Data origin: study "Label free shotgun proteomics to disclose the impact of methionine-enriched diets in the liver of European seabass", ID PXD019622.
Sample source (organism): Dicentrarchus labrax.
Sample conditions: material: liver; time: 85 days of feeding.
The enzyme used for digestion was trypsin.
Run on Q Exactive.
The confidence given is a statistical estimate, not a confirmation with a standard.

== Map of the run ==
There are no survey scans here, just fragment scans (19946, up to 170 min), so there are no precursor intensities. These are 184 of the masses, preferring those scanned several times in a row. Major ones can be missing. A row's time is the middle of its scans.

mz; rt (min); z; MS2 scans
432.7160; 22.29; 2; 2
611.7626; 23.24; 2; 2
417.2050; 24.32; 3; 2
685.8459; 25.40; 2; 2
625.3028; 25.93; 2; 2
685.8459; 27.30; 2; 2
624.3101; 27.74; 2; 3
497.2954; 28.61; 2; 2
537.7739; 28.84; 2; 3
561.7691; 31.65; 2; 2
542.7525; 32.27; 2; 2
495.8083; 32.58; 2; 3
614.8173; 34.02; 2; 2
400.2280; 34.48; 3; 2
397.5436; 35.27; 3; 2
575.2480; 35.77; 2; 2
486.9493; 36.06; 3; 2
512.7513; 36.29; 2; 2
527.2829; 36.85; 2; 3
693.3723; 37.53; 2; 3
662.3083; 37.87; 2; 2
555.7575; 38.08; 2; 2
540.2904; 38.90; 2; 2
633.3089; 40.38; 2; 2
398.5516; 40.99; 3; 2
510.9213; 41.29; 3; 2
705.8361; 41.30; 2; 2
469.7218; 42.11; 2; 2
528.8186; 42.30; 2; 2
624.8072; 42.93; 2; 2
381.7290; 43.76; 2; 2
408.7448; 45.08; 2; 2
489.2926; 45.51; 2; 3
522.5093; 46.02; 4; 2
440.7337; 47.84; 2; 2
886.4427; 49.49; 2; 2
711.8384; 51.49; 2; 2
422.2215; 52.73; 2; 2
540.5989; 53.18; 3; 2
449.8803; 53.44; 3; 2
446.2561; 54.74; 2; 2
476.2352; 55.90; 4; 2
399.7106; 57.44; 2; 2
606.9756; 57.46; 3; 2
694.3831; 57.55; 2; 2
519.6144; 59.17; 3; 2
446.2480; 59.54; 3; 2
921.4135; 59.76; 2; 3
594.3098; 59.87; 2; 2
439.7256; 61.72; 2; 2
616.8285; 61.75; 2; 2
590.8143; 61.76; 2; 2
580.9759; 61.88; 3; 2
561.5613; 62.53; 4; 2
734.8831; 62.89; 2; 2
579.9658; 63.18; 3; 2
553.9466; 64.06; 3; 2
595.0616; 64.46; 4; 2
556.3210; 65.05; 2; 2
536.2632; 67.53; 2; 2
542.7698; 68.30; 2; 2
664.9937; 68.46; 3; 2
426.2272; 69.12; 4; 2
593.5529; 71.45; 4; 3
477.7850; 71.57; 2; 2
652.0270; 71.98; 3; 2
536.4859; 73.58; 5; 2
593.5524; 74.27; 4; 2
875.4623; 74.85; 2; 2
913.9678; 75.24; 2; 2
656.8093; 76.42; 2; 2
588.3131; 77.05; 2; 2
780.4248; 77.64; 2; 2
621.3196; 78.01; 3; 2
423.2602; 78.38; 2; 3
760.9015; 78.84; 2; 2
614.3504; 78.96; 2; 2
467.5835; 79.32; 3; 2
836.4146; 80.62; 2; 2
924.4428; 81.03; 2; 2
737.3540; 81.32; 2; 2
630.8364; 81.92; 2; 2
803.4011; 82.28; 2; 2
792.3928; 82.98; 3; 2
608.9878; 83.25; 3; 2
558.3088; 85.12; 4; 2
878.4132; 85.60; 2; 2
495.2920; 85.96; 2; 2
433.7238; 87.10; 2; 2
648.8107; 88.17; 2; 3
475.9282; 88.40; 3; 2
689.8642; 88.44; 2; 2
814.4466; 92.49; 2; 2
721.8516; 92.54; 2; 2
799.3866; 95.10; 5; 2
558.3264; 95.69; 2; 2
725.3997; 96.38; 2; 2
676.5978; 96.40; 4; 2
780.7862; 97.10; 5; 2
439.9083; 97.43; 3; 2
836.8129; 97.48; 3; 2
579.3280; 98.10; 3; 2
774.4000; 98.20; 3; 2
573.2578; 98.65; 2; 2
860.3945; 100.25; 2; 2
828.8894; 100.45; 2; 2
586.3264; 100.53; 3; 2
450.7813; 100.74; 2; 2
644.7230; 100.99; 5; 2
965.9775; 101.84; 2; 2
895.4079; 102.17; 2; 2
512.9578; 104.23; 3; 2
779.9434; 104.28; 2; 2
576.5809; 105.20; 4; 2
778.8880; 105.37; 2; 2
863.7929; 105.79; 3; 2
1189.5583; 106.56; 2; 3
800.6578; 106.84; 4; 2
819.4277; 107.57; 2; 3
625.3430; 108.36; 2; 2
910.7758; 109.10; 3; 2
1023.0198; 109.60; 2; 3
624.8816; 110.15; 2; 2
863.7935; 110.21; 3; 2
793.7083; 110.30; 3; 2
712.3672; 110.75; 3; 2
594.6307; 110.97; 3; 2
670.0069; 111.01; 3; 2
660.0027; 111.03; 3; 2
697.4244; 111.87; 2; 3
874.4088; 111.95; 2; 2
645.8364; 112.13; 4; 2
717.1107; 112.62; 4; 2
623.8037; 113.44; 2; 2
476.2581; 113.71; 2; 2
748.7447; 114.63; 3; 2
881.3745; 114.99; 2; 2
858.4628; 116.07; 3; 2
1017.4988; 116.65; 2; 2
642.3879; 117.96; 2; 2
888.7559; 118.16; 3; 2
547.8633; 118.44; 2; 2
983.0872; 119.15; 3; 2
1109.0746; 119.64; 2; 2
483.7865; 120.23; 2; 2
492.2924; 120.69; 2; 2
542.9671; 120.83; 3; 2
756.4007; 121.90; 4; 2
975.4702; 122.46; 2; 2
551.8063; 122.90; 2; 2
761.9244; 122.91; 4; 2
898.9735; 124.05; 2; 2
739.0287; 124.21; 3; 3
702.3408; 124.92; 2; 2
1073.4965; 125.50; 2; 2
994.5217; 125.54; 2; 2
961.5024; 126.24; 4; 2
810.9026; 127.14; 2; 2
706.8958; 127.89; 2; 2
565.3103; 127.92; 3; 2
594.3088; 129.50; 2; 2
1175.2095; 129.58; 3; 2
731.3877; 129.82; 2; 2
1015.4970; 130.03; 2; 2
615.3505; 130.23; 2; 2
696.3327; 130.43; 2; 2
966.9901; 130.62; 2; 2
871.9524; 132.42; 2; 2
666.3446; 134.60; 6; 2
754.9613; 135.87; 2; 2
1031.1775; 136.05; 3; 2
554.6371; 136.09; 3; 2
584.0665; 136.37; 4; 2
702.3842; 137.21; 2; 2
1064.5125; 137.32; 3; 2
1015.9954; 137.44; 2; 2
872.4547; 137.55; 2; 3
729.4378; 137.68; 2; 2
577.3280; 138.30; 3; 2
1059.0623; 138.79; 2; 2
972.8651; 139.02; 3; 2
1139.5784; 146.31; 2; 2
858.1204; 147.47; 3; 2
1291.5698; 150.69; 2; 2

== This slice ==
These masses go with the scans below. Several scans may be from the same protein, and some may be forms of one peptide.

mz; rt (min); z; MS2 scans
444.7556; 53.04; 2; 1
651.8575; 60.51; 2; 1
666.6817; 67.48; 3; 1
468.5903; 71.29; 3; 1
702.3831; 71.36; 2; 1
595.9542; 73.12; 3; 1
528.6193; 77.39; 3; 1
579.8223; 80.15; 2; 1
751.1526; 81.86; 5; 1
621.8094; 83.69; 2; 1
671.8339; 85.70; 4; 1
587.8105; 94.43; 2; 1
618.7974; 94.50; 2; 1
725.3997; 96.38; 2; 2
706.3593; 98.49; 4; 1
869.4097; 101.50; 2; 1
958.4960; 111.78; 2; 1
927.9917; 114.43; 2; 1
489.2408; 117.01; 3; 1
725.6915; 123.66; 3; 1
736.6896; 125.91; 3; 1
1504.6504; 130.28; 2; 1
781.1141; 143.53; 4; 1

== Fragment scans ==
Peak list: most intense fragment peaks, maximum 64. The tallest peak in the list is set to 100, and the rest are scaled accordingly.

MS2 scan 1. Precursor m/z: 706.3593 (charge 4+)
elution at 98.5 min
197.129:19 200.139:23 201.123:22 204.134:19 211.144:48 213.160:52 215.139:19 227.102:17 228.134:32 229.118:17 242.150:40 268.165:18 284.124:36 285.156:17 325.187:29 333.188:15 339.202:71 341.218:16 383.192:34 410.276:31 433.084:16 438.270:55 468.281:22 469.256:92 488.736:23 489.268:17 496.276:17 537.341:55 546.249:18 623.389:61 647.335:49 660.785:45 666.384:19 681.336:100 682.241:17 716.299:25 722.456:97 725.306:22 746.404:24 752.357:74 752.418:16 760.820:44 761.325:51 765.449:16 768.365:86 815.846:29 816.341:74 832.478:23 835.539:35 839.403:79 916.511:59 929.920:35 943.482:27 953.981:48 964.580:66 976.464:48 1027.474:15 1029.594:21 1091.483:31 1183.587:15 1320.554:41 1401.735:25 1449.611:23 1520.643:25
Best hit: not identified

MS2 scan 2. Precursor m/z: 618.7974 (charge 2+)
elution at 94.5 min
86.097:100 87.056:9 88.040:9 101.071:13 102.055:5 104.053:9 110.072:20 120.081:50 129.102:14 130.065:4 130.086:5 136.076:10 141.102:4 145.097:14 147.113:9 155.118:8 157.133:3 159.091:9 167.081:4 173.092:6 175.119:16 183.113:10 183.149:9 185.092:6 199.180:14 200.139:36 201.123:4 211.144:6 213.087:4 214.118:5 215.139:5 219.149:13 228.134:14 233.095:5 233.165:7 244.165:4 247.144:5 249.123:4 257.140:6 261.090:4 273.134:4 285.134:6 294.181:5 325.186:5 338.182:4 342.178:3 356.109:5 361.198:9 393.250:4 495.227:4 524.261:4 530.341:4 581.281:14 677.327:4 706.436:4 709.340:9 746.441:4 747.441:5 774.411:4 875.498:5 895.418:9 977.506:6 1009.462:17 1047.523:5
Best hit: NINWQGWYR (99%)
What each peak is: 175.119 y1, 338.182 y2, 524.261 y3, 581.281 y4, 709.340 y5, 895.418 y6, 1009.462 y7, 228.134 b2, 342.178 b3, 87.056 a1, 200.139 a2, 86.097 imm(L/I), 101.071 imm(Q), 136.076 imm(Y), 159.091 imm(W)

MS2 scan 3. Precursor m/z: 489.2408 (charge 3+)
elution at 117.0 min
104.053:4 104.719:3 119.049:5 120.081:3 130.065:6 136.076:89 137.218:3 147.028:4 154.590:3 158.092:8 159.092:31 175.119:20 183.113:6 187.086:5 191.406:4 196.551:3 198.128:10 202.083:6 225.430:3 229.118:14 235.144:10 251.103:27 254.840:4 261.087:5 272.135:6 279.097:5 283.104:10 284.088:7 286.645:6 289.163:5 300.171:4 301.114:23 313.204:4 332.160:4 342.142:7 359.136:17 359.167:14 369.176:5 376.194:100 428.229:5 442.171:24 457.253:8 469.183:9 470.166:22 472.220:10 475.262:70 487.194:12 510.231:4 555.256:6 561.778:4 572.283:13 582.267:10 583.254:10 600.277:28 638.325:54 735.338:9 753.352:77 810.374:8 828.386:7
Best hit: QGDWLIDYVSNR (99%)
What each peak is: 175.119 y1, 289.163 y2, 376.194 y3, 475.262 y4, 638.325 y5, 753.352 y6, 301.114 b3, 487.194 b4, 600.277 b5, 828.386 b7, 272.135 y2-NH3, 359.167 y3-NH3, 457.253 y4-H2O, 735.338 y6-H2O, 283.104 b3-H2O, 284.088 b3-NH3, 469.183 b4-H2O, 470.166 b4-NH3, 582.267 b5-H2O, 583.254 b5-NH3, 810.374 b7-H2O, 158.092 a2, 572.283 a5, 202.083 internal-SN, 229.118 internal-ID, 251.103 internal-DY-CO, 279.097 internal-DY, 300.171 internal-WL, 359.136 internal-GDW, 472.220 internal-GDWL, 136.076 imm(Y), 159.092 imm(W)

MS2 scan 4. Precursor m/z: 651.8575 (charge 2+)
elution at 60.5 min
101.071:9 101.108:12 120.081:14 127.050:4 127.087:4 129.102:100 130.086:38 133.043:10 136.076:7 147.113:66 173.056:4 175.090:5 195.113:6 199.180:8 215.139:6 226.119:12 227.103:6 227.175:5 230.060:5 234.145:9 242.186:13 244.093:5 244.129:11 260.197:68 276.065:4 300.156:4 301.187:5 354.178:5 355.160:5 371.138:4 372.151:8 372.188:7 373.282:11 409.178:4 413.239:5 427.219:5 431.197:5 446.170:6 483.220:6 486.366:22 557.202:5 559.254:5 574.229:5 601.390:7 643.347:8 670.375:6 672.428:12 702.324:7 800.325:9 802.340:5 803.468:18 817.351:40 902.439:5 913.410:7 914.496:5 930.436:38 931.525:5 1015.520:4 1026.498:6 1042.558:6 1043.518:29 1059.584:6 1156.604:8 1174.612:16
Best hit: KDQQMADLILK (99%)
What each peak is: 147.113 y1, 260.197 y2, 373.282 y3, 486.366 y4, 601.390 y5, 672.428 y6, 803.468 y7, 931.525 y8, 1059.584 y9, 1174.612 y10, 244.129 b2, 372.188 b3, 702.324 b6, 817.351 b7, 409.178 b7²⁺, 930.436 b8, 1043.518 b9, 1156.604 b10, 129.102 y1-H2O, 130.086 y1-NH3, 242.186 y2-H2O, 914.496 y8-NH3, 1042.558 y9-NH3, 226.119 b2-H2O, 227.103 b2-NH3, 354.178 b3-H2O, 355.160 b3-NH3, 483.220 b4-NH3, 800.325 b7-NH3, 913.410 b8-NH3, 1026.498 b9-NH3, 101.108 a1, 902.439 a8, 1015.520 a9, 643.347 precursor-NH3²⁺, 199.180 internal-LI-CO, 227.175 internal-LI, 244.093 internal-DQ, 300.156 internal-ADL, 372.151 internal-DQQ, 413.239 internal-ADLI, 431.197 internal-MADL, 446.170 internal-QMAD, 101.071 imm(Q)

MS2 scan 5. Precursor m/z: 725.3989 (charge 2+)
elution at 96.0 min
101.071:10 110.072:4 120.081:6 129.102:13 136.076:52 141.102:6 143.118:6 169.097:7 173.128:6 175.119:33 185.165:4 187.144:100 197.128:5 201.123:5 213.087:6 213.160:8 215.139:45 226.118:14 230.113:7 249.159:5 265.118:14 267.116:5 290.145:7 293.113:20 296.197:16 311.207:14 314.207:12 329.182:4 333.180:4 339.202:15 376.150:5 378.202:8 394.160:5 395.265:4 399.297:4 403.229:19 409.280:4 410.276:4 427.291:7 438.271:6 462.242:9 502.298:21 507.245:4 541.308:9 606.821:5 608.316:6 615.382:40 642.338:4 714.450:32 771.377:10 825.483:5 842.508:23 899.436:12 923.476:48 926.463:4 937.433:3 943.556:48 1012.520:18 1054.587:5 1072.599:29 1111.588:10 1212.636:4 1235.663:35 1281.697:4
Best hit: TLYETQVLVLDR (99%)
What each peak is: 175.119 y1, 290.145 y2, 403.229 y3, 502.298 y4, 615.382 y5, 714.450 y6, 842.508 y7, 943.556 y8, 1072.599 y9, 1235.663 y10, 215.139 b2, 378.202 b3, 507.245 b4, 825.483 y7-NH3, 1054.587 y9-H2O, 197.128 b2-H2O, 187.144 a2, 185.165 internal-VL-CO, 213.160 internal-VL, 230.113 internal-TQ, 265.118 internal-YE-CO, 293.113 internal-YE, 329.182 internal-TQV, 376.150 internal-YET-H2O, 394.160 internal-YET, 101.071 imm(Q), 136.076 imm(Y)

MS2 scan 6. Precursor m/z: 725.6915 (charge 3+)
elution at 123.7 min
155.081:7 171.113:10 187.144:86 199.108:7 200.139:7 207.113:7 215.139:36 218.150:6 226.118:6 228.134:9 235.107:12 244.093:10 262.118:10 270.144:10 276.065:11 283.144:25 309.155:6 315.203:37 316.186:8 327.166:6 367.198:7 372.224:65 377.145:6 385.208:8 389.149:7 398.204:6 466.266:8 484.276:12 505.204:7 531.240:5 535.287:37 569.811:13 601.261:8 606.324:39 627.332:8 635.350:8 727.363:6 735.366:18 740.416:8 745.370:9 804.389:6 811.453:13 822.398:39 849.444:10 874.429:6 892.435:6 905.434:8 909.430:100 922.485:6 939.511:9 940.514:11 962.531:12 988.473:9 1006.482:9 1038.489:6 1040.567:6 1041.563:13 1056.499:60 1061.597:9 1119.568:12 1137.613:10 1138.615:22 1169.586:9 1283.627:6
Best hit: TLTSVQDFNLFSSEAYGPAK (99%)
What each peak is: 218.150 y2, 315.203 y3, 372.224 y4, 535.287 y5, 606.324 y6, 735.366 y7, 822.398 y8, 909.430 y9, 1056.499 y10, 1169.586 y11, 1283.627 y12, 215.139 b2, 316.186 b3, 745.370 b7, 892.435 b8, 1006.482 b9, 1119.568 b10, 200.139 y2-H2O, 804.389 y8-H2O, 1038.489 y10-H2O, 385.208 b4-H2O, 484.276 b5-H2O, 727.363 b7-H2O, 874.429 b8-H2O, 988.473 b9-H2O, 187.144 a2, 155.081 internal-GP, 207.113 internal-FS-CO, 226.118 internal-GPA, 228.134 internal-VQ, 235.107 internal-FS, 244.093 internal-QD, 262.118 internal-FN, 377.145 internal-DFN, 505.204 internal-QDFN

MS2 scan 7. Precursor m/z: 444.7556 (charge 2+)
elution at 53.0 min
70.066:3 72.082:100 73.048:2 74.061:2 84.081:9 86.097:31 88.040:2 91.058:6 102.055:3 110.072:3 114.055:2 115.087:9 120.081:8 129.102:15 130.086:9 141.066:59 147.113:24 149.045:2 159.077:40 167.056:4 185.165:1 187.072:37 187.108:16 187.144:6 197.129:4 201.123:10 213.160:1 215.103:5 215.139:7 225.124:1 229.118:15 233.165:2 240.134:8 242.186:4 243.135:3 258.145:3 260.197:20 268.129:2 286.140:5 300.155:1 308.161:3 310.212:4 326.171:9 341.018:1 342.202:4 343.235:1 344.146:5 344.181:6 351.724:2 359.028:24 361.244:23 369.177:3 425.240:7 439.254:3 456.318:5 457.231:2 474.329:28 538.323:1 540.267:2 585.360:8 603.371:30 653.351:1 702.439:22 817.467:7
Best hit: ADVELTLK (99%)
What each peak is: 147.113 y1, 260.197 y2, 361.244 y3, 474.329 y4, 603.371 y5, 702.439 y6, 351.724 y6²⁺, 817.467 y7, 187.072 b2, 286.140 b3, 129.102 y1-H2O, 130.086 y1-NH3, 242.186 y2-H2O, 343.235 y3-H2O, 456.318 y4-H2O, 585.360 y5-H2O, 268.129 b3-H2O, 159.077 a2, 258.145 a3, 187.108 internal-DV-CO, 187.144 internal-LT-CO, 197.129 internal-LT-H2O, 201.123 internal-VE-CO, 215.103 internal-DV, 215.139 internal-LT, 225.124 internal-EL-H2O, 229.118 internal-VE, 243.135 internal-EL, 326.171 internal-ELT-H2O, 342.202 internal-VEL, 344.146 internal-DVE, 344.181 internal-ELT, 457.231 internal-DVEL, 72.082 imm(V), 74.061 imm(T), 84.081 imm(K-NH3), 86.097 imm(L/I), 88.040 imm(D), 102.055 imm(E)

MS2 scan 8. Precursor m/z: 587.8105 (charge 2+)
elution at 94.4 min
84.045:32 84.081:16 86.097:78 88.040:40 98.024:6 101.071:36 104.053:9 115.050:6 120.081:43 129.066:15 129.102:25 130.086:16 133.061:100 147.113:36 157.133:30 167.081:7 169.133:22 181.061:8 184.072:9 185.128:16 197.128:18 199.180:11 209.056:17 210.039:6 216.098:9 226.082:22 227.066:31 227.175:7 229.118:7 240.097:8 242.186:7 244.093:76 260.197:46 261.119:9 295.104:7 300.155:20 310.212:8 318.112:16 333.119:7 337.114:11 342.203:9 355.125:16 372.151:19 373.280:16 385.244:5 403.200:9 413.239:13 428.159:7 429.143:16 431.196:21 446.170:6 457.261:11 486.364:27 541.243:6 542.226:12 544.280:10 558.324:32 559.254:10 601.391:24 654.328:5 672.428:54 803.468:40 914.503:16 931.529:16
Against scan 4, the neutral mass is about 128.09 Da lighter. Shared peaks include that scan's y1, y2, y3, y4, y5, y6, y7 and y8. Shifted by that mass: scan 4's b3 to 244.093 (b2 here).
Best hit: DQQMADLILK (99%)
What each peak is: 147.113 y1, 260.197 y2, 373.280 y3, 486.364 y4, 601.391 y5, 672.428 y6, 803.468 y7, 931.529 y8, 244.093 b2, 372.151 b3, 129.102 y1-H2O, 130.086 y1-NH3, 242.186 y2-H2O, 914.503 y8-NH3, 457.261 y8-H2O²⁺, 226.082 b2-H2O, 227.066 b2-NH3, 355.125 b3-NH3, 88.040 a1, 216.098 a2, 199.180 internal-LI-CO, 227.175 internal-LI, 229.118 internal-DL, 300.155 internal-ADL, 318.112 internal-MAD, 342.203 internal-DLI, 413.239 internal-ADLI, 431.196 internal-MADL, 446.170 internal-QMAD, 84.045 imm(Q-NH3), 84.081 imm(K-NH3), 86.097 imm(L/I), 101.071 imm(Q), 104.053 imm(M)

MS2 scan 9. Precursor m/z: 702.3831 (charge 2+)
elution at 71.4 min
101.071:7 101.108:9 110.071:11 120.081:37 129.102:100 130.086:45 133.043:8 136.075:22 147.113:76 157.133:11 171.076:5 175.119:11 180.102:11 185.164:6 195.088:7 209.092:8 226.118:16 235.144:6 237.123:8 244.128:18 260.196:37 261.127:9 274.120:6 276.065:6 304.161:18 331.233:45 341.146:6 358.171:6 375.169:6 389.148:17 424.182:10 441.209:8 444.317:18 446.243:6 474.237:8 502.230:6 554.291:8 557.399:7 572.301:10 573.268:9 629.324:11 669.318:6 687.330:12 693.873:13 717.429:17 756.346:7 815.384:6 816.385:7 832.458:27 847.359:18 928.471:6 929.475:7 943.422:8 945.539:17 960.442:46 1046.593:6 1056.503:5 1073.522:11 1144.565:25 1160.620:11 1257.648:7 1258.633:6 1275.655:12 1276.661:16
Best hit: KDNTIDC(+57.02)IIAIK (99%)
What each peak is: 147.113 y1, 260.196 y2, 331.233 y3, 444.317 y4, 557.399 y5, 717.429 y6, 832.458 y7, 945.539 y8, 1046.593 y9, 1160.620 y10, 1275.655 y11, 244.128 b2, 358.171 b3, 572.301 b5, 687.330 b6, 847.359 b7, 424.182 b7²⁺, 960.442 b8, 1073.522 b9, 1144.565 b10, 1257.648 b11, 629.324 b11²⁺, 129.102 y1-H2O, 130.086 y1-NH3, 1258.633 y11-NH3, 226.118 b2-H2O, 341.146 b3-NH3, 441.209 b4-H2O, 554.291 b5-H2O, 669.318 b6-H2O, 943.422 b8-NH3, 1056.503 b9-NH3, 101.108 a1, 693.873 precursor-NH3²⁺, 274.120 internal-C(+57.02)I, 276.065 internal-DC(+57.02), 389.148 internal-IDC(+57.02), 502.230 internal-IDC(+57.02)I, 133.043 imm(C(cam)), 1276.661 y11 isotope

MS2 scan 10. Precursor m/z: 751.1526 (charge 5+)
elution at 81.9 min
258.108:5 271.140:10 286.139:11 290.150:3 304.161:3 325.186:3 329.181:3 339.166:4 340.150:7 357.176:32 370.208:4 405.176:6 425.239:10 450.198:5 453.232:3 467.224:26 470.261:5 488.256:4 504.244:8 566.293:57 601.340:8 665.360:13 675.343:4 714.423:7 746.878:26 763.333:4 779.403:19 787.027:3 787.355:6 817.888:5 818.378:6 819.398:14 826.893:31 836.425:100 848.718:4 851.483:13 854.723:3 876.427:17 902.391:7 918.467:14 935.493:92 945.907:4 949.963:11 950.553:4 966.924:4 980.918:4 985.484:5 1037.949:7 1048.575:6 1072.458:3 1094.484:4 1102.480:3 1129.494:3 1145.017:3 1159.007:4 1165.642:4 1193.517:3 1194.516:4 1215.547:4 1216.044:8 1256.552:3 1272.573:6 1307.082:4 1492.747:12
Best hit: LNELNDEQYHIMHQHQEQAANC(+57.02)IVGNVVYER (99%)
What each peak is: 304.161 y2, 467.224 y3, 566.293 y4, 665.360 y5, 779.403 y6, 836.425 y7, 935.493 y8, 1048.575 y9, 357.176 b3, 470.261 b4, 1256.552 b10, 787.027 b19³⁺, 1215.547 b20²⁺, 1272.573 b21²⁺, 848.718 b21³⁺, 450.198 y3-NH3, 819.398 y7-NH3, 918.467 y8-NH3, 339.166 b3-H2O, 340.150 b3-NH3, 453.232 b4-NH3, 329.181 a3, 258.108 internal-EQ, 271.140 internal-QAA, 370.208 internal-VGNV, 787.355 b19³⁺ isotope, 1216.044 b20²⁺ isotope

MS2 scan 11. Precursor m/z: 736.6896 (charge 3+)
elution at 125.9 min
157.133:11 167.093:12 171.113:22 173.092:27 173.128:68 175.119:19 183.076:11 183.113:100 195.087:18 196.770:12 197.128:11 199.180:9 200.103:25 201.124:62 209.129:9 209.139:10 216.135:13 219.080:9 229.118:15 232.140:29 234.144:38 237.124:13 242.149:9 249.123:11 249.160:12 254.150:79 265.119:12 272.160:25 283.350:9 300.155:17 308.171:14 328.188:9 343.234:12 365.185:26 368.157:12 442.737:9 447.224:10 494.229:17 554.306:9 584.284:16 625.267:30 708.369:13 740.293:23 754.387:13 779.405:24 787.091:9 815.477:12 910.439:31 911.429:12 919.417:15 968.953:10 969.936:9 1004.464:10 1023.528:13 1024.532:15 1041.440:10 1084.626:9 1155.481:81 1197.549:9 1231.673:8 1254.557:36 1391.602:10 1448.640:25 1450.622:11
Best hit: VTAVEFLGHVGGMGIDMEMSK (99%)
What each peak is: 234.144 y2, 365.185 y3, 494.229 y4, 625.267 y5, 740.293 y6, 1041.440 y9, 1155.481 y11, 1254.557 y12, 1391.602 y13, 1448.640 y14, 919.417 y17²⁺, 968.953 y18²⁺, 1004.464 y19²⁺, 201.124 b2, 272.160 b3, 216.135 y2-H2O, 183.113 b2-H2O, 254.150 b3-H2O, 173.128 a2, 167.093 internal-GH-CO, 171.113 internal-AV, 173.092 internal-TA, 195.087 internal-GH, 219.080 internal-MS, 229.118 internal-VE, 300.155 internal-AVE, 308.171 internal-LGH, 447.224 internal-AVEF

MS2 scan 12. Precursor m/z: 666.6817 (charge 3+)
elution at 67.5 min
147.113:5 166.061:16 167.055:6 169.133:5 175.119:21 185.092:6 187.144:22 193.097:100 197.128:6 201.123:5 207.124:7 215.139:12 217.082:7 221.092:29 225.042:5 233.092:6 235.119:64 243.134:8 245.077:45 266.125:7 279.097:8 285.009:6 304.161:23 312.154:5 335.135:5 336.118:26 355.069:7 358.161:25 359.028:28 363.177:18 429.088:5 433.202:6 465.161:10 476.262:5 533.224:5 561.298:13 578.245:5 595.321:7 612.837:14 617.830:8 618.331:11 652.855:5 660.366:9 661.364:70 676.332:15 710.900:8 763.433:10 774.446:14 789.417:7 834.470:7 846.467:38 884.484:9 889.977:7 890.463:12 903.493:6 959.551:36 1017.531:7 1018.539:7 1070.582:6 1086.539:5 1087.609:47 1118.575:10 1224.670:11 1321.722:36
Best hit: GYDELVPHQISVVKEER (99%)
What each peak is: 175.119 y1, 304.161 y2, 433.202 y3, 561.298 y4, 660.366 y5, 846.467 y7, 959.551 y8, 1087.609 y9, 1224.670 y10, 612.837 y10²⁺, 1321.722 y11, 661.364 y11²⁺, 710.900 y12²⁺, 221.092 b2, 336.118 b3, 465.161 b4, 578.245 b5, 1070.582 y9-NH3, 652.855 y11-NH3²⁺, 193.097 a2, 169.133 internal-VP-CO, 197.128 internal-VP, 201.123 internal-IS, 207.124 internal-PH-CO, 215.139 internal-EL-CO, 217.082 internal-DE-CO, 235.119 internal-PH, 243.134 internal-EL, 245.077 internal-DE, 266.125 internal-HQ, 279.097 internal-YD, 358.161 internal-DEL, 363.177 internal-PHQ, 476.262 internal-PHQI

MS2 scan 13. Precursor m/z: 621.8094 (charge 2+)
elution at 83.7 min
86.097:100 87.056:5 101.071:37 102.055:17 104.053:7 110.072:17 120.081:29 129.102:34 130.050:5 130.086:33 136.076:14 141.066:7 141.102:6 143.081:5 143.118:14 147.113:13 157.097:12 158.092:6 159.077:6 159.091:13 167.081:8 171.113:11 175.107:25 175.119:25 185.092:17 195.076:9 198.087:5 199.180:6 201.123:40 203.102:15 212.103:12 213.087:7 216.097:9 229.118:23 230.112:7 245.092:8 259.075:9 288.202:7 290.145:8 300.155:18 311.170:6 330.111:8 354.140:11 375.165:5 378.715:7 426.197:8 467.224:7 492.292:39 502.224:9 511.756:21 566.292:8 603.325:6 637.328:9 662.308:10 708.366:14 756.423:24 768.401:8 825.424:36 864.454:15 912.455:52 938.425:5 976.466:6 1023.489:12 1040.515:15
Best hit: TTQSGFEGFLR (99%)
What each peak is: 175.119 y1, 288.202 y2, 492.292 y4, 311.170 y5²⁺, 768.401 y6, 825.424 y7, 912.455 y8, 1040.515 y9, 203.102 b2, 158.092 y1-NH3, 603.325 y5-H2O, 1023.489 y9-NH3, 511.756 y9-H2O²⁺, 185.092 b2-H2O, 175.107 a2, 198.087 internal-QS-H2O, 212.103 internal-TQ-H2O, 216.097 internal-QS, 230.112 internal-TQ, 86.097 imm(L/I), 101.071 imm(Q), 102.055 imm(E), 120.081 imm(F)

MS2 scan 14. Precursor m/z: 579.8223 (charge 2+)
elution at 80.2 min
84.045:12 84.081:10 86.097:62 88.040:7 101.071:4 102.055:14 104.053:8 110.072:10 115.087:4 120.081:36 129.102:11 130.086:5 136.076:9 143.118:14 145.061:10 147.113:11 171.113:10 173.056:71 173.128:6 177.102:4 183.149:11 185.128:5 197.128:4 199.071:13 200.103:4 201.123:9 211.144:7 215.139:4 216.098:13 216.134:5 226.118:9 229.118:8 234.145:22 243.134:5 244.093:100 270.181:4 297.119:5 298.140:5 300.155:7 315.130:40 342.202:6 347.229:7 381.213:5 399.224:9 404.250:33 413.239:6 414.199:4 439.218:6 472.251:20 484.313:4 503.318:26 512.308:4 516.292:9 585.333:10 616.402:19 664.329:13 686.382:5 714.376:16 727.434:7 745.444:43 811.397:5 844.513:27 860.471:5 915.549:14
Best hit: DGAAVEIVGLSK (99%)
What each peak is: 147.113 y1, 234.145 y2, 347.229 y3, 404.250 y4, 503.318 y5, 616.402 y6, 745.444 y7, 844.513 y8, 915.549 y9, 173.056 b2, 244.093 b3, 315.130 b4, 414.199 b5, 129.102 y1-H2O, 130.086 y1-NH3, 216.134 y2-H2O, 727.434 y7-H2O, 297.119 b4-H2O, 88.040 a1, 145.061 a2, 216.098 a3, 143.118 internal-AV-CO, 171.113 internal-AV, 173.128 internal-LS-CO, 200.103 internal-GAA, 201.123 internal-LS, 215.139 internal-EI-CO, 229.118 internal-VE, 243.134 internal-EI, 270.181 internal-IVG, 300.155 internal-AVE, 342.202 internal-VEI, 399.224 internal-EIVG, 413.239 internal-AVEI, 84.045 imm(E-H2O), 84.081 imm(K-NH3), 86.097 imm(L/I), 102.055 imm(E)

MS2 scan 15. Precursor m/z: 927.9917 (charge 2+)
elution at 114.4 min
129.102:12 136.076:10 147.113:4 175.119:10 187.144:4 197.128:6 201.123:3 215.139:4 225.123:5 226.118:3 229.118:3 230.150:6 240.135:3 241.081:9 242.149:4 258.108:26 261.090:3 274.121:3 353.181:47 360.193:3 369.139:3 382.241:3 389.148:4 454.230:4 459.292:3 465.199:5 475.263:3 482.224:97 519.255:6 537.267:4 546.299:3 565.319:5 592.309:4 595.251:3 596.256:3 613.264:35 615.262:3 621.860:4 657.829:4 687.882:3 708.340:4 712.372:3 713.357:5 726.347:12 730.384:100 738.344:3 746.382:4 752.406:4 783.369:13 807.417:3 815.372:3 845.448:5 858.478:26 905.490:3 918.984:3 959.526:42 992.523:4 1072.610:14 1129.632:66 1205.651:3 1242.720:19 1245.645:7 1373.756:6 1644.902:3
Best hit: (-17.03)-QLQEMLGLTKPSATQAR (99%)
What each peak is: 175.119 y1, 475.263 y4, 546.299 y5, 730.384 y7, 858.478 y8, 959.526 y9, 1072.610 y10, 1129.632 y11, 565.319 y11²⁺, 1242.720 y12, 621.860 y12²⁺, 1373.756 y13, 225.123 b2, 353.181 b3, 482.224 b4, 613.264 b5, 726.347 b6, 783.369 b7, 712.372 y7-H2O, 713.357 y7-NH3, 807.417 y15-NH3²⁺, 465.199 b4-NH3, 595.251 b5-H2O, 708.340 b6-H2O, 197.128 a2, 454.230 a4, 918.984 precursor-H2O²⁺, 187.144 internal-LT-CO, 215.139 internal-LT, 230.150 internal-TK, 242.149 internal-LQ, 258.108 internal-QE, 261.090 internal-EM, 389.148 internal-QEM

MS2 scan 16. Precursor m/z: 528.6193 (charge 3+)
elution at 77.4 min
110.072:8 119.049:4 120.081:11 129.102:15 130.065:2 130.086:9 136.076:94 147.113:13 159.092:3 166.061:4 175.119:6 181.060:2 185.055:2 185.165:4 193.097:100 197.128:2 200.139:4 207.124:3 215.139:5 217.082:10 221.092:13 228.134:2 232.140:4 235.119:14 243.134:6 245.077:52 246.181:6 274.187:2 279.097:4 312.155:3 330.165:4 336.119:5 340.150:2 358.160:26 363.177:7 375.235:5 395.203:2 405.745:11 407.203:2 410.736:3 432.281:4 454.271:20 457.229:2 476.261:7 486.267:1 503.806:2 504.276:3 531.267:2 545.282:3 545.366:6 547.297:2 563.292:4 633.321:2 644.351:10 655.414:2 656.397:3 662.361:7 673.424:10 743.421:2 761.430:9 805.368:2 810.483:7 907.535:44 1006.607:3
Compared with scan 12, the neutral mass is about 414.19 Da lighter. Recurring here: that scan's b2 and b3. Shifted by that mass: that scan's y4 to 147.113 (y1 here), y5 to 246.181 (y2 here), y7 to 432.281 (y4 here), y8 to 545.366 (y5 here), y9 to 673.424 (y6 here).
Best hit: GYDELVPHQISVVK (99%)
What each peak is: 147.113 y1, 246.181 y2, 432.281 y4, 545.366 y5, 673.424 y6, 810.483 y7, 405.745 y7²⁺, 907.535 y8, 454.271 y8²⁺, 1006.607 y9, 503.806 y9²⁺, 221.092 b2, 336.119 b3, 129.102 y1-H2O, 130.086 y1-NH3, 655.414 y6-H2O, 656.397 y6-NH3, 193.097 a2, 197.128 internal-VP, 207.124 internal-PH-CO, 215.139 internal-EL-CO, 217.082 internal-DE-CO, 235.119 internal-PH, 243.134 internal-EL, 245.077 internal-DE, 279.097 internal-YD, 340.150 internal-DEL-H2O, 358.160 internal-DEL, 363.177 internal-PHQ, 457.229 internal-DELV, 476.261 internal-PHQI, 563.292 internal-PHQIS, 662.361 internal-PHQISV, 110.072 imm(H), 136.076 imm(Y)

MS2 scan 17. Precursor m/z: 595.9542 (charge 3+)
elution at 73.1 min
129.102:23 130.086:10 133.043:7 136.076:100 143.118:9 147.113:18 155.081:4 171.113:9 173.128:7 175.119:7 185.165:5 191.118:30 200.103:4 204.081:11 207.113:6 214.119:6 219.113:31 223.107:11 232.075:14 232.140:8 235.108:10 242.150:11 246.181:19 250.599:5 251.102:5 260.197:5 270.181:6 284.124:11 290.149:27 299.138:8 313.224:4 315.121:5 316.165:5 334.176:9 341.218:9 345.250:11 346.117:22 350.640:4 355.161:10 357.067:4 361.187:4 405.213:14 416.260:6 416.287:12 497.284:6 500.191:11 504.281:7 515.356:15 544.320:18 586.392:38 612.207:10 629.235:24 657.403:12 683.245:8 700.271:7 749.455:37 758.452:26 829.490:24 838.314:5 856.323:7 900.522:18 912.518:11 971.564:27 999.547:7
Best hit: C(+57.02)ANPGEASSYYAVAVVK (99%)
What each peak is: 147.113 y1, 246.181 y2, 345.250 y3, 173.128 y3²⁺, 416.287 y4, 515.356 y5, 586.392 y6, 749.455 y7, 912.518 y8, 999.547 y9, 232.075 b2, 346.117 b3, 500.191 b5, 629.235 b6, 700.271 b7, 129.102 y1-H2O, 130.086 y1-NH3, 612.207 b6-NH3, 683.245 b7-NH3, 856.323 b9-H2O, 133.043 a1, 204.081 a2, 143.118 internal-AV-CO, 155.081 internal-PG, 171.113 internal-AV, 207.113 internal-YA-CO, 223.107 internal-SY-CO, 235.108 internal-YA, 242.150 internal-AVA, 251.102 internal-SY, 270.181 internal-VAV, 284.124 internal-PGE, 334.176 internal-YAV, 341.218 internal-AVAV, 355.161 internal-PGEA, 405.213 internal-YAVA, 136.076 imm(Y)

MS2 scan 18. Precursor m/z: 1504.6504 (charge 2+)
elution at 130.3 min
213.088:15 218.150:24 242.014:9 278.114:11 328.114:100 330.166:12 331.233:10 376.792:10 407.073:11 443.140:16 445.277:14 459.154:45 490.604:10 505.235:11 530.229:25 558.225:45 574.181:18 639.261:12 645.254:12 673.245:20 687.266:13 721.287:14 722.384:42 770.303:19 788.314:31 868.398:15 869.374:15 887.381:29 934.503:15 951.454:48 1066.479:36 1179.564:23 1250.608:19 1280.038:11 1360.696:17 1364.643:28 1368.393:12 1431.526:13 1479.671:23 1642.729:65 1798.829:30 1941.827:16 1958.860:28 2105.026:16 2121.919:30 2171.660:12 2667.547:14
Best hit: TLDPDDMVYC(+57.02)GVYDNALDNDNYNLAK (99%)
What each peak is: 218.150 y2, 331.233 y3, 445.277 y4, 722.384 y6, 951.454 y8, 1066.479 y9, 1179.564 y10, 1250.608 y11, 1364.643 y12, 1479.671 y13, 1642.729 y14, 1798.829 y16, 1958.860 y17, 2121.919 y18, 330.166 b3, 788.314 b7, 887.381 b8, 1941.827 y17-NH3, 639.261 b6-H2O, 770.303 b7-H2O, 869.374 b8-H2O, 213.088 internal-DP, 278.114 internal-NY, 328.114 internal-DPD, 443.140 internal-DPDD, 459.154 internal-PDDM, 558.225 internal-PDDMV, 721.287 internal-PDDMVY

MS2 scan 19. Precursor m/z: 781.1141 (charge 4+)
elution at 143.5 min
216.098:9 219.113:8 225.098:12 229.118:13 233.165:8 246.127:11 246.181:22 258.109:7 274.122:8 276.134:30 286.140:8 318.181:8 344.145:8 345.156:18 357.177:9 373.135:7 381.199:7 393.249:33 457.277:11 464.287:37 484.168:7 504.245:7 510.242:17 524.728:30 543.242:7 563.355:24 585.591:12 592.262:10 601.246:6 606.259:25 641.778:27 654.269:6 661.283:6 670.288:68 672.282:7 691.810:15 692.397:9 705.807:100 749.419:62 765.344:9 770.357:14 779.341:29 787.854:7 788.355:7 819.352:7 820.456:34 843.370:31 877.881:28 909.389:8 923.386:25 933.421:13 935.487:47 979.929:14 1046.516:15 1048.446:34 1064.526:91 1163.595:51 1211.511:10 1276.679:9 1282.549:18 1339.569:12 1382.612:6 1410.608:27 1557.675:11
Best hit: SHREPYYDYAGAFQC(+57.02)LVEDAGEVAFVK (99%)
What each peak is: 246.181 y2, 393.249 y3, 464.287 y4, 563.355 y5, 692.397 y6, 749.419 y7, 820.456 y8, 935.487 y9, 1064.526 y10, 1163.595 y11, 1276.679 y12, 225.098 b2, 381.199 b3, 510.242 b4, 770.357 b6, 933.421 b7, 1048.446 b8, 524.728 b8²⁺, 1211.511 b9, 606.259 b9²⁺, 1282.549 b10, 641.778 b10²⁺, 1339.569 b11, 670.288 b11²⁺, 1410.608 b12, 705.807 b12²⁺, 1557.675 b13, 779.341 b13²⁺, 843.370 b14²⁺, 923.386 b15²⁺, 979.929 b16²⁺, 1046.516 y10-H2O, 661.283 b11-H2O²⁺, 1382.612 a12, 219.113 internal-AF, 229.118 internal-VE, 246.127 internal-C(+57.02)L-CO, 258.109 internal-AGE, 274.122 internal-C(+57.02)L, 276.134 internal-FQ, 286.140 internal-GEV, 318.181 internal-VAF, 344.145 internal-VED, 357.177 internal-AGEV, 373.135 internal-EDAG

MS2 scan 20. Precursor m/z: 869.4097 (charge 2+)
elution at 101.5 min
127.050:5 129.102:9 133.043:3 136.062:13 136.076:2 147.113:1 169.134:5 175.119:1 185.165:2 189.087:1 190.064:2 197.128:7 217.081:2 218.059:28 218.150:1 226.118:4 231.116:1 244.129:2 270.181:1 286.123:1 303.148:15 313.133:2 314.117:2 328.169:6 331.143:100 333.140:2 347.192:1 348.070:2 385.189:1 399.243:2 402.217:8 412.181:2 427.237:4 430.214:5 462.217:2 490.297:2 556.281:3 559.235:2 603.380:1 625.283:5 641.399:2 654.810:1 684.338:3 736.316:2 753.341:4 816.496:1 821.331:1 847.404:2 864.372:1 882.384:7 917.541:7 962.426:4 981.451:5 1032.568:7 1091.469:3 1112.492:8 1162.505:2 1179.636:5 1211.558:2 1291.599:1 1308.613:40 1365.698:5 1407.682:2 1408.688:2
Best hit: C(+57.02)GLVPVMVEQYDEAK (99%)
What each peak is: 147.113 y1, 218.150 y2, 347.192 y3, 462.217 y4, 625.283 y5, 753.341 y6, 882.384 y7, 981.451 y8, 1112.492 y9, 1211.558 y10, 1308.613 y11, 654.810 y11²⁺, 1407.682 y12, 218.059 b2, 331.143 b3, 430.214 b4, 129.102 y1-H2O, 736.316 y6-NH3, 864.372 y7-H2O, 313.133 b3-H2O, 133.043 a1, 190.064 a2, 303.148 a3, 402.217 a4, 169.134 internal-VP-CO, 197.128 internal-VP, 231.116 internal-VM, 270.181 internal-GLV, 328.169 internal-PVM, 427.237 internal-VPVM, 556.281 internal-PVMVE, 684.338 internal-PVMVEQ, 136.076 imm(Y), 1408.688 y12 isotope

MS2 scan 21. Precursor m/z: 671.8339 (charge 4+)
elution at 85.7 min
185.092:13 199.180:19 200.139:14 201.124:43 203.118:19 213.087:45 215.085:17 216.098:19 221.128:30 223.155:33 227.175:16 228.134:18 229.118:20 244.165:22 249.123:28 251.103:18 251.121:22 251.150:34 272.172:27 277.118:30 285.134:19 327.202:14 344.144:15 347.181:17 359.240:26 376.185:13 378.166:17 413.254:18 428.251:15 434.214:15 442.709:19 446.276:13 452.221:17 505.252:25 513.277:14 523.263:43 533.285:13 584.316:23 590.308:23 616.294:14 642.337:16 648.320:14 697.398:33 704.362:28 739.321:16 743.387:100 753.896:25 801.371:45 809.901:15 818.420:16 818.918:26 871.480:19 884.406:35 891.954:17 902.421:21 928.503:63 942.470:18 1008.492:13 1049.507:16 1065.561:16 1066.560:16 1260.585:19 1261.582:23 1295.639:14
Best hit: HINSAFMTFEVLDNHGKPC(+57.02)TLPR (99%)
What each peak is: 272.172 y2, 743.387 y6, 871.480 y7, 928.503 y8, 1065.561 y9, 533.285 y9²⁺, 590.308 y10²⁺, 704.362 y12²⁺, 753.896 y13²⁺, 818.420 y14²⁺, 891.954 y15²⁺, 942.470 y16²⁺, 251.150 b2, 452.221 b4, 523.263 b5, 801.371 b7, 902.421 b8, 809.901 y14-NH3²⁺, 347.181 b3-H2O, 434.214 b4-H2O, 505.252 b5-H2O, 884.406 b8-H2O, 442.709 b8-H2O²⁺, 223.155 a2, 200.139 internal-IN-CO, 201.124 internal-EV-CO, 221.128 internal-TF-CO, 228.134 internal-IN, 229.118 internal-EV, 249.123 internal-TF, 277.118 internal-FE, 376.185 internal-FEV, 378.166 internal-TFE, 818.918 y14²⁺ isotope, 1066.560 y9 isotope

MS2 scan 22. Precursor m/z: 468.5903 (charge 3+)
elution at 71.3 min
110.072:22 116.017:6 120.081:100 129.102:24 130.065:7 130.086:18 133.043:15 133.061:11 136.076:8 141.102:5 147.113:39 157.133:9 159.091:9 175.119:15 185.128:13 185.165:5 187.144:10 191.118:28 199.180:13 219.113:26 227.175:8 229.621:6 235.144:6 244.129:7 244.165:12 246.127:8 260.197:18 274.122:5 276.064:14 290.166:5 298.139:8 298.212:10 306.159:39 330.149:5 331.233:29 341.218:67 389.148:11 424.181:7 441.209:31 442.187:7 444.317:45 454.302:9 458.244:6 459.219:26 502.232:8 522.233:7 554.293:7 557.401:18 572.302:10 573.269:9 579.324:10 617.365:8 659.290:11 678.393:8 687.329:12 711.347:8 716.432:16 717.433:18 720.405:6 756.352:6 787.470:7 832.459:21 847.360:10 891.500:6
The same neutral mass as scan 9, at another charge and at about the same time. Recurring here: scan 9's b7²⁺, y1, y2, y3, y4, y5, y6 and y7.
Best hit: KDNTIDC(+57.02)IIAIK (99%)
What each peak is: 147.113 y1, 260.197 y2, 331.233 y3, 444.317 y4, 557.401 y5, 717.433 y6, 832.459 y7, 244.129 b2, 459.219 b4, 572.302 b5, 687.329 b6, 847.360 b7, 424.181 b7²⁺, 129.102 y1-H2O, 130.086 y1-NH3, 441.209 b4-H2O, 554.293 b5-H2O, 298.212 internal-IIA, 389.148 internal-IDC(+57.02), 458.244 internal-C(+57.02)IIA, 502.232 internal-IDC(+57.02)I, 133.043 imm(C(cam))

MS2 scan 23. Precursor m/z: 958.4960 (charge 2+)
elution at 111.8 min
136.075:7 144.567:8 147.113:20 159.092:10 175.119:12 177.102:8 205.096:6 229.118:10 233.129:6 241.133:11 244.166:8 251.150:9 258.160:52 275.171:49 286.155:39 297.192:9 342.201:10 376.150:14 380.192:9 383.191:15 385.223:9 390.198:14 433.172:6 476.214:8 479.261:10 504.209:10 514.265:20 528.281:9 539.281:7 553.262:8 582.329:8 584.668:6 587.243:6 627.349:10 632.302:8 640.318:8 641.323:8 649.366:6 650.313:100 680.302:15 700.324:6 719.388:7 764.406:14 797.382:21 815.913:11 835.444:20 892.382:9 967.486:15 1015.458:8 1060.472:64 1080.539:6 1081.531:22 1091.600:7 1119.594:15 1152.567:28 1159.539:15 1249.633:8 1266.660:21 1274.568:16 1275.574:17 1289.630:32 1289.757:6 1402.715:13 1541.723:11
Best hit: WVVELHANGLFPYDGAK (90%)
What each peak is: 147.113 y1, 275.171 y3, 390.198 y4, 553.262 y5, 650.313 y6, 797.382 y7, 967.486 y9, 1081.531 y10, 1152.567 y11, 1289.630 y12, 1402.715 y13, 815.913 y15²⁺, 286.155 b2, 385.223 b3, 514.265 b4, 627.349 b5, 764.406 b6, 835.444 b7, 1119.594 b10, 1266.660 b11, 632.302 y6-H2O, 1249.633 b11-NH3, 258.160 a2, 1091.600 a10, 229.118 internal-VE, 251.150 internal-LH, 342.201 internal-VEL, 376.150 internal-PYD, 380.192 internal-ELH, 433.172 internal-PYDG, 479.261 internal-VELH, 504.209 internal-PYDGA, 136.075 imm(Y), 159.092 imm(W)

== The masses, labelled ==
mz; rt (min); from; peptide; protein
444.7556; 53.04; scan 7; ADVELTLK; uox
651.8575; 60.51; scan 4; KDQQMADLILK; Serotransferrin (C3TVB1)
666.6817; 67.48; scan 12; GYDELVPHQISVVKEER; agla
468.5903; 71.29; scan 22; KDNTIDC(+57.02)IIAIK; Serotransferrin (C3TVB1)
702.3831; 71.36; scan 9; KDNTIDC(+57.02)IIAIK; Serotransferrin (C3TVB1)
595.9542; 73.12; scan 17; C(+57.02)ANPGEASSYYAVAVVK; Serotransferrin (C3TVB1)
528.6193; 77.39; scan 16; GYDELVPHQISVVK; agla
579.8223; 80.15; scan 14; DGAAVEIVGLSK; agla
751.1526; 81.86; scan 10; LNELNDEQYHIMHQHQEQAANC(+57.02)IVGNVVYER; agla
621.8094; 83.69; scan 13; TTQSGFEGFLR; uox
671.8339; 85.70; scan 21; HINSAFMTFEVLDNHGKPC(+57.02)TLPR; acot11a
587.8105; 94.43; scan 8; DQQMADLILK; Serotransferrin (C3TVB1)
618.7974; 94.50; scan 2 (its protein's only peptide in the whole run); NINWQGWYR; Uromodulin (A0A8C4F6B3) (rests on one peptide)
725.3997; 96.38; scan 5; TLYETQVLVLDR; uox
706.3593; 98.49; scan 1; unlabelled; -
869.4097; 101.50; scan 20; C(+57.02)GLVPVMVEQYDEAK; Serotransferrin (C3TVB1)
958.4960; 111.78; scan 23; WVVELHANGLFPYDGAK; agla
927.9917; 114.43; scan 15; (-17.03)-QLQEMLGLTKPSATQAR; sec23a
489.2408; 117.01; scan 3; QGDWLIDYVSNR; agla
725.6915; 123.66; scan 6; TLTSVQDFNLFSSEAYGPAK; Serotransferrin (C3TVB1)
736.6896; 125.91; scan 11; VTAVEFLGHVGGMGIDMEMSK; dldh
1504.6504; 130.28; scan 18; TLDPDDMVYC(+57.02)GVYDNALDNDNYNLAK; agla
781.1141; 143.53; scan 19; SHREPYYDYAGAFQC(+57.02)LVEDAGEVAFVK; Serotransferrin (C3TVB1)

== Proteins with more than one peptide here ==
- Scans 3, 10, 12, 14, 16, 18 and 23: 7 peptides of Glycogen debranching enzyme (agla, A0A8C4DB78). These scans cover residues 386-416, 667-683, 970-981, 1286-1297, 1302-1318 and 1422-1447 of its 1538 residues.
- Scans 4, 6, 8, 9, 17, 19, 20 and 22: 7 peptides of Serotransferrin (C3TVB1). These scans cover residues 52-63, 193-219, 263-293 and 405-436 of its 691 residues.
- Scans 5, 7 and 13: 3 peptides of Uricase (uox, A0A8C4IAE6). These scans cover residues 40-47, 160-170 and 233-244 of its 299 residues.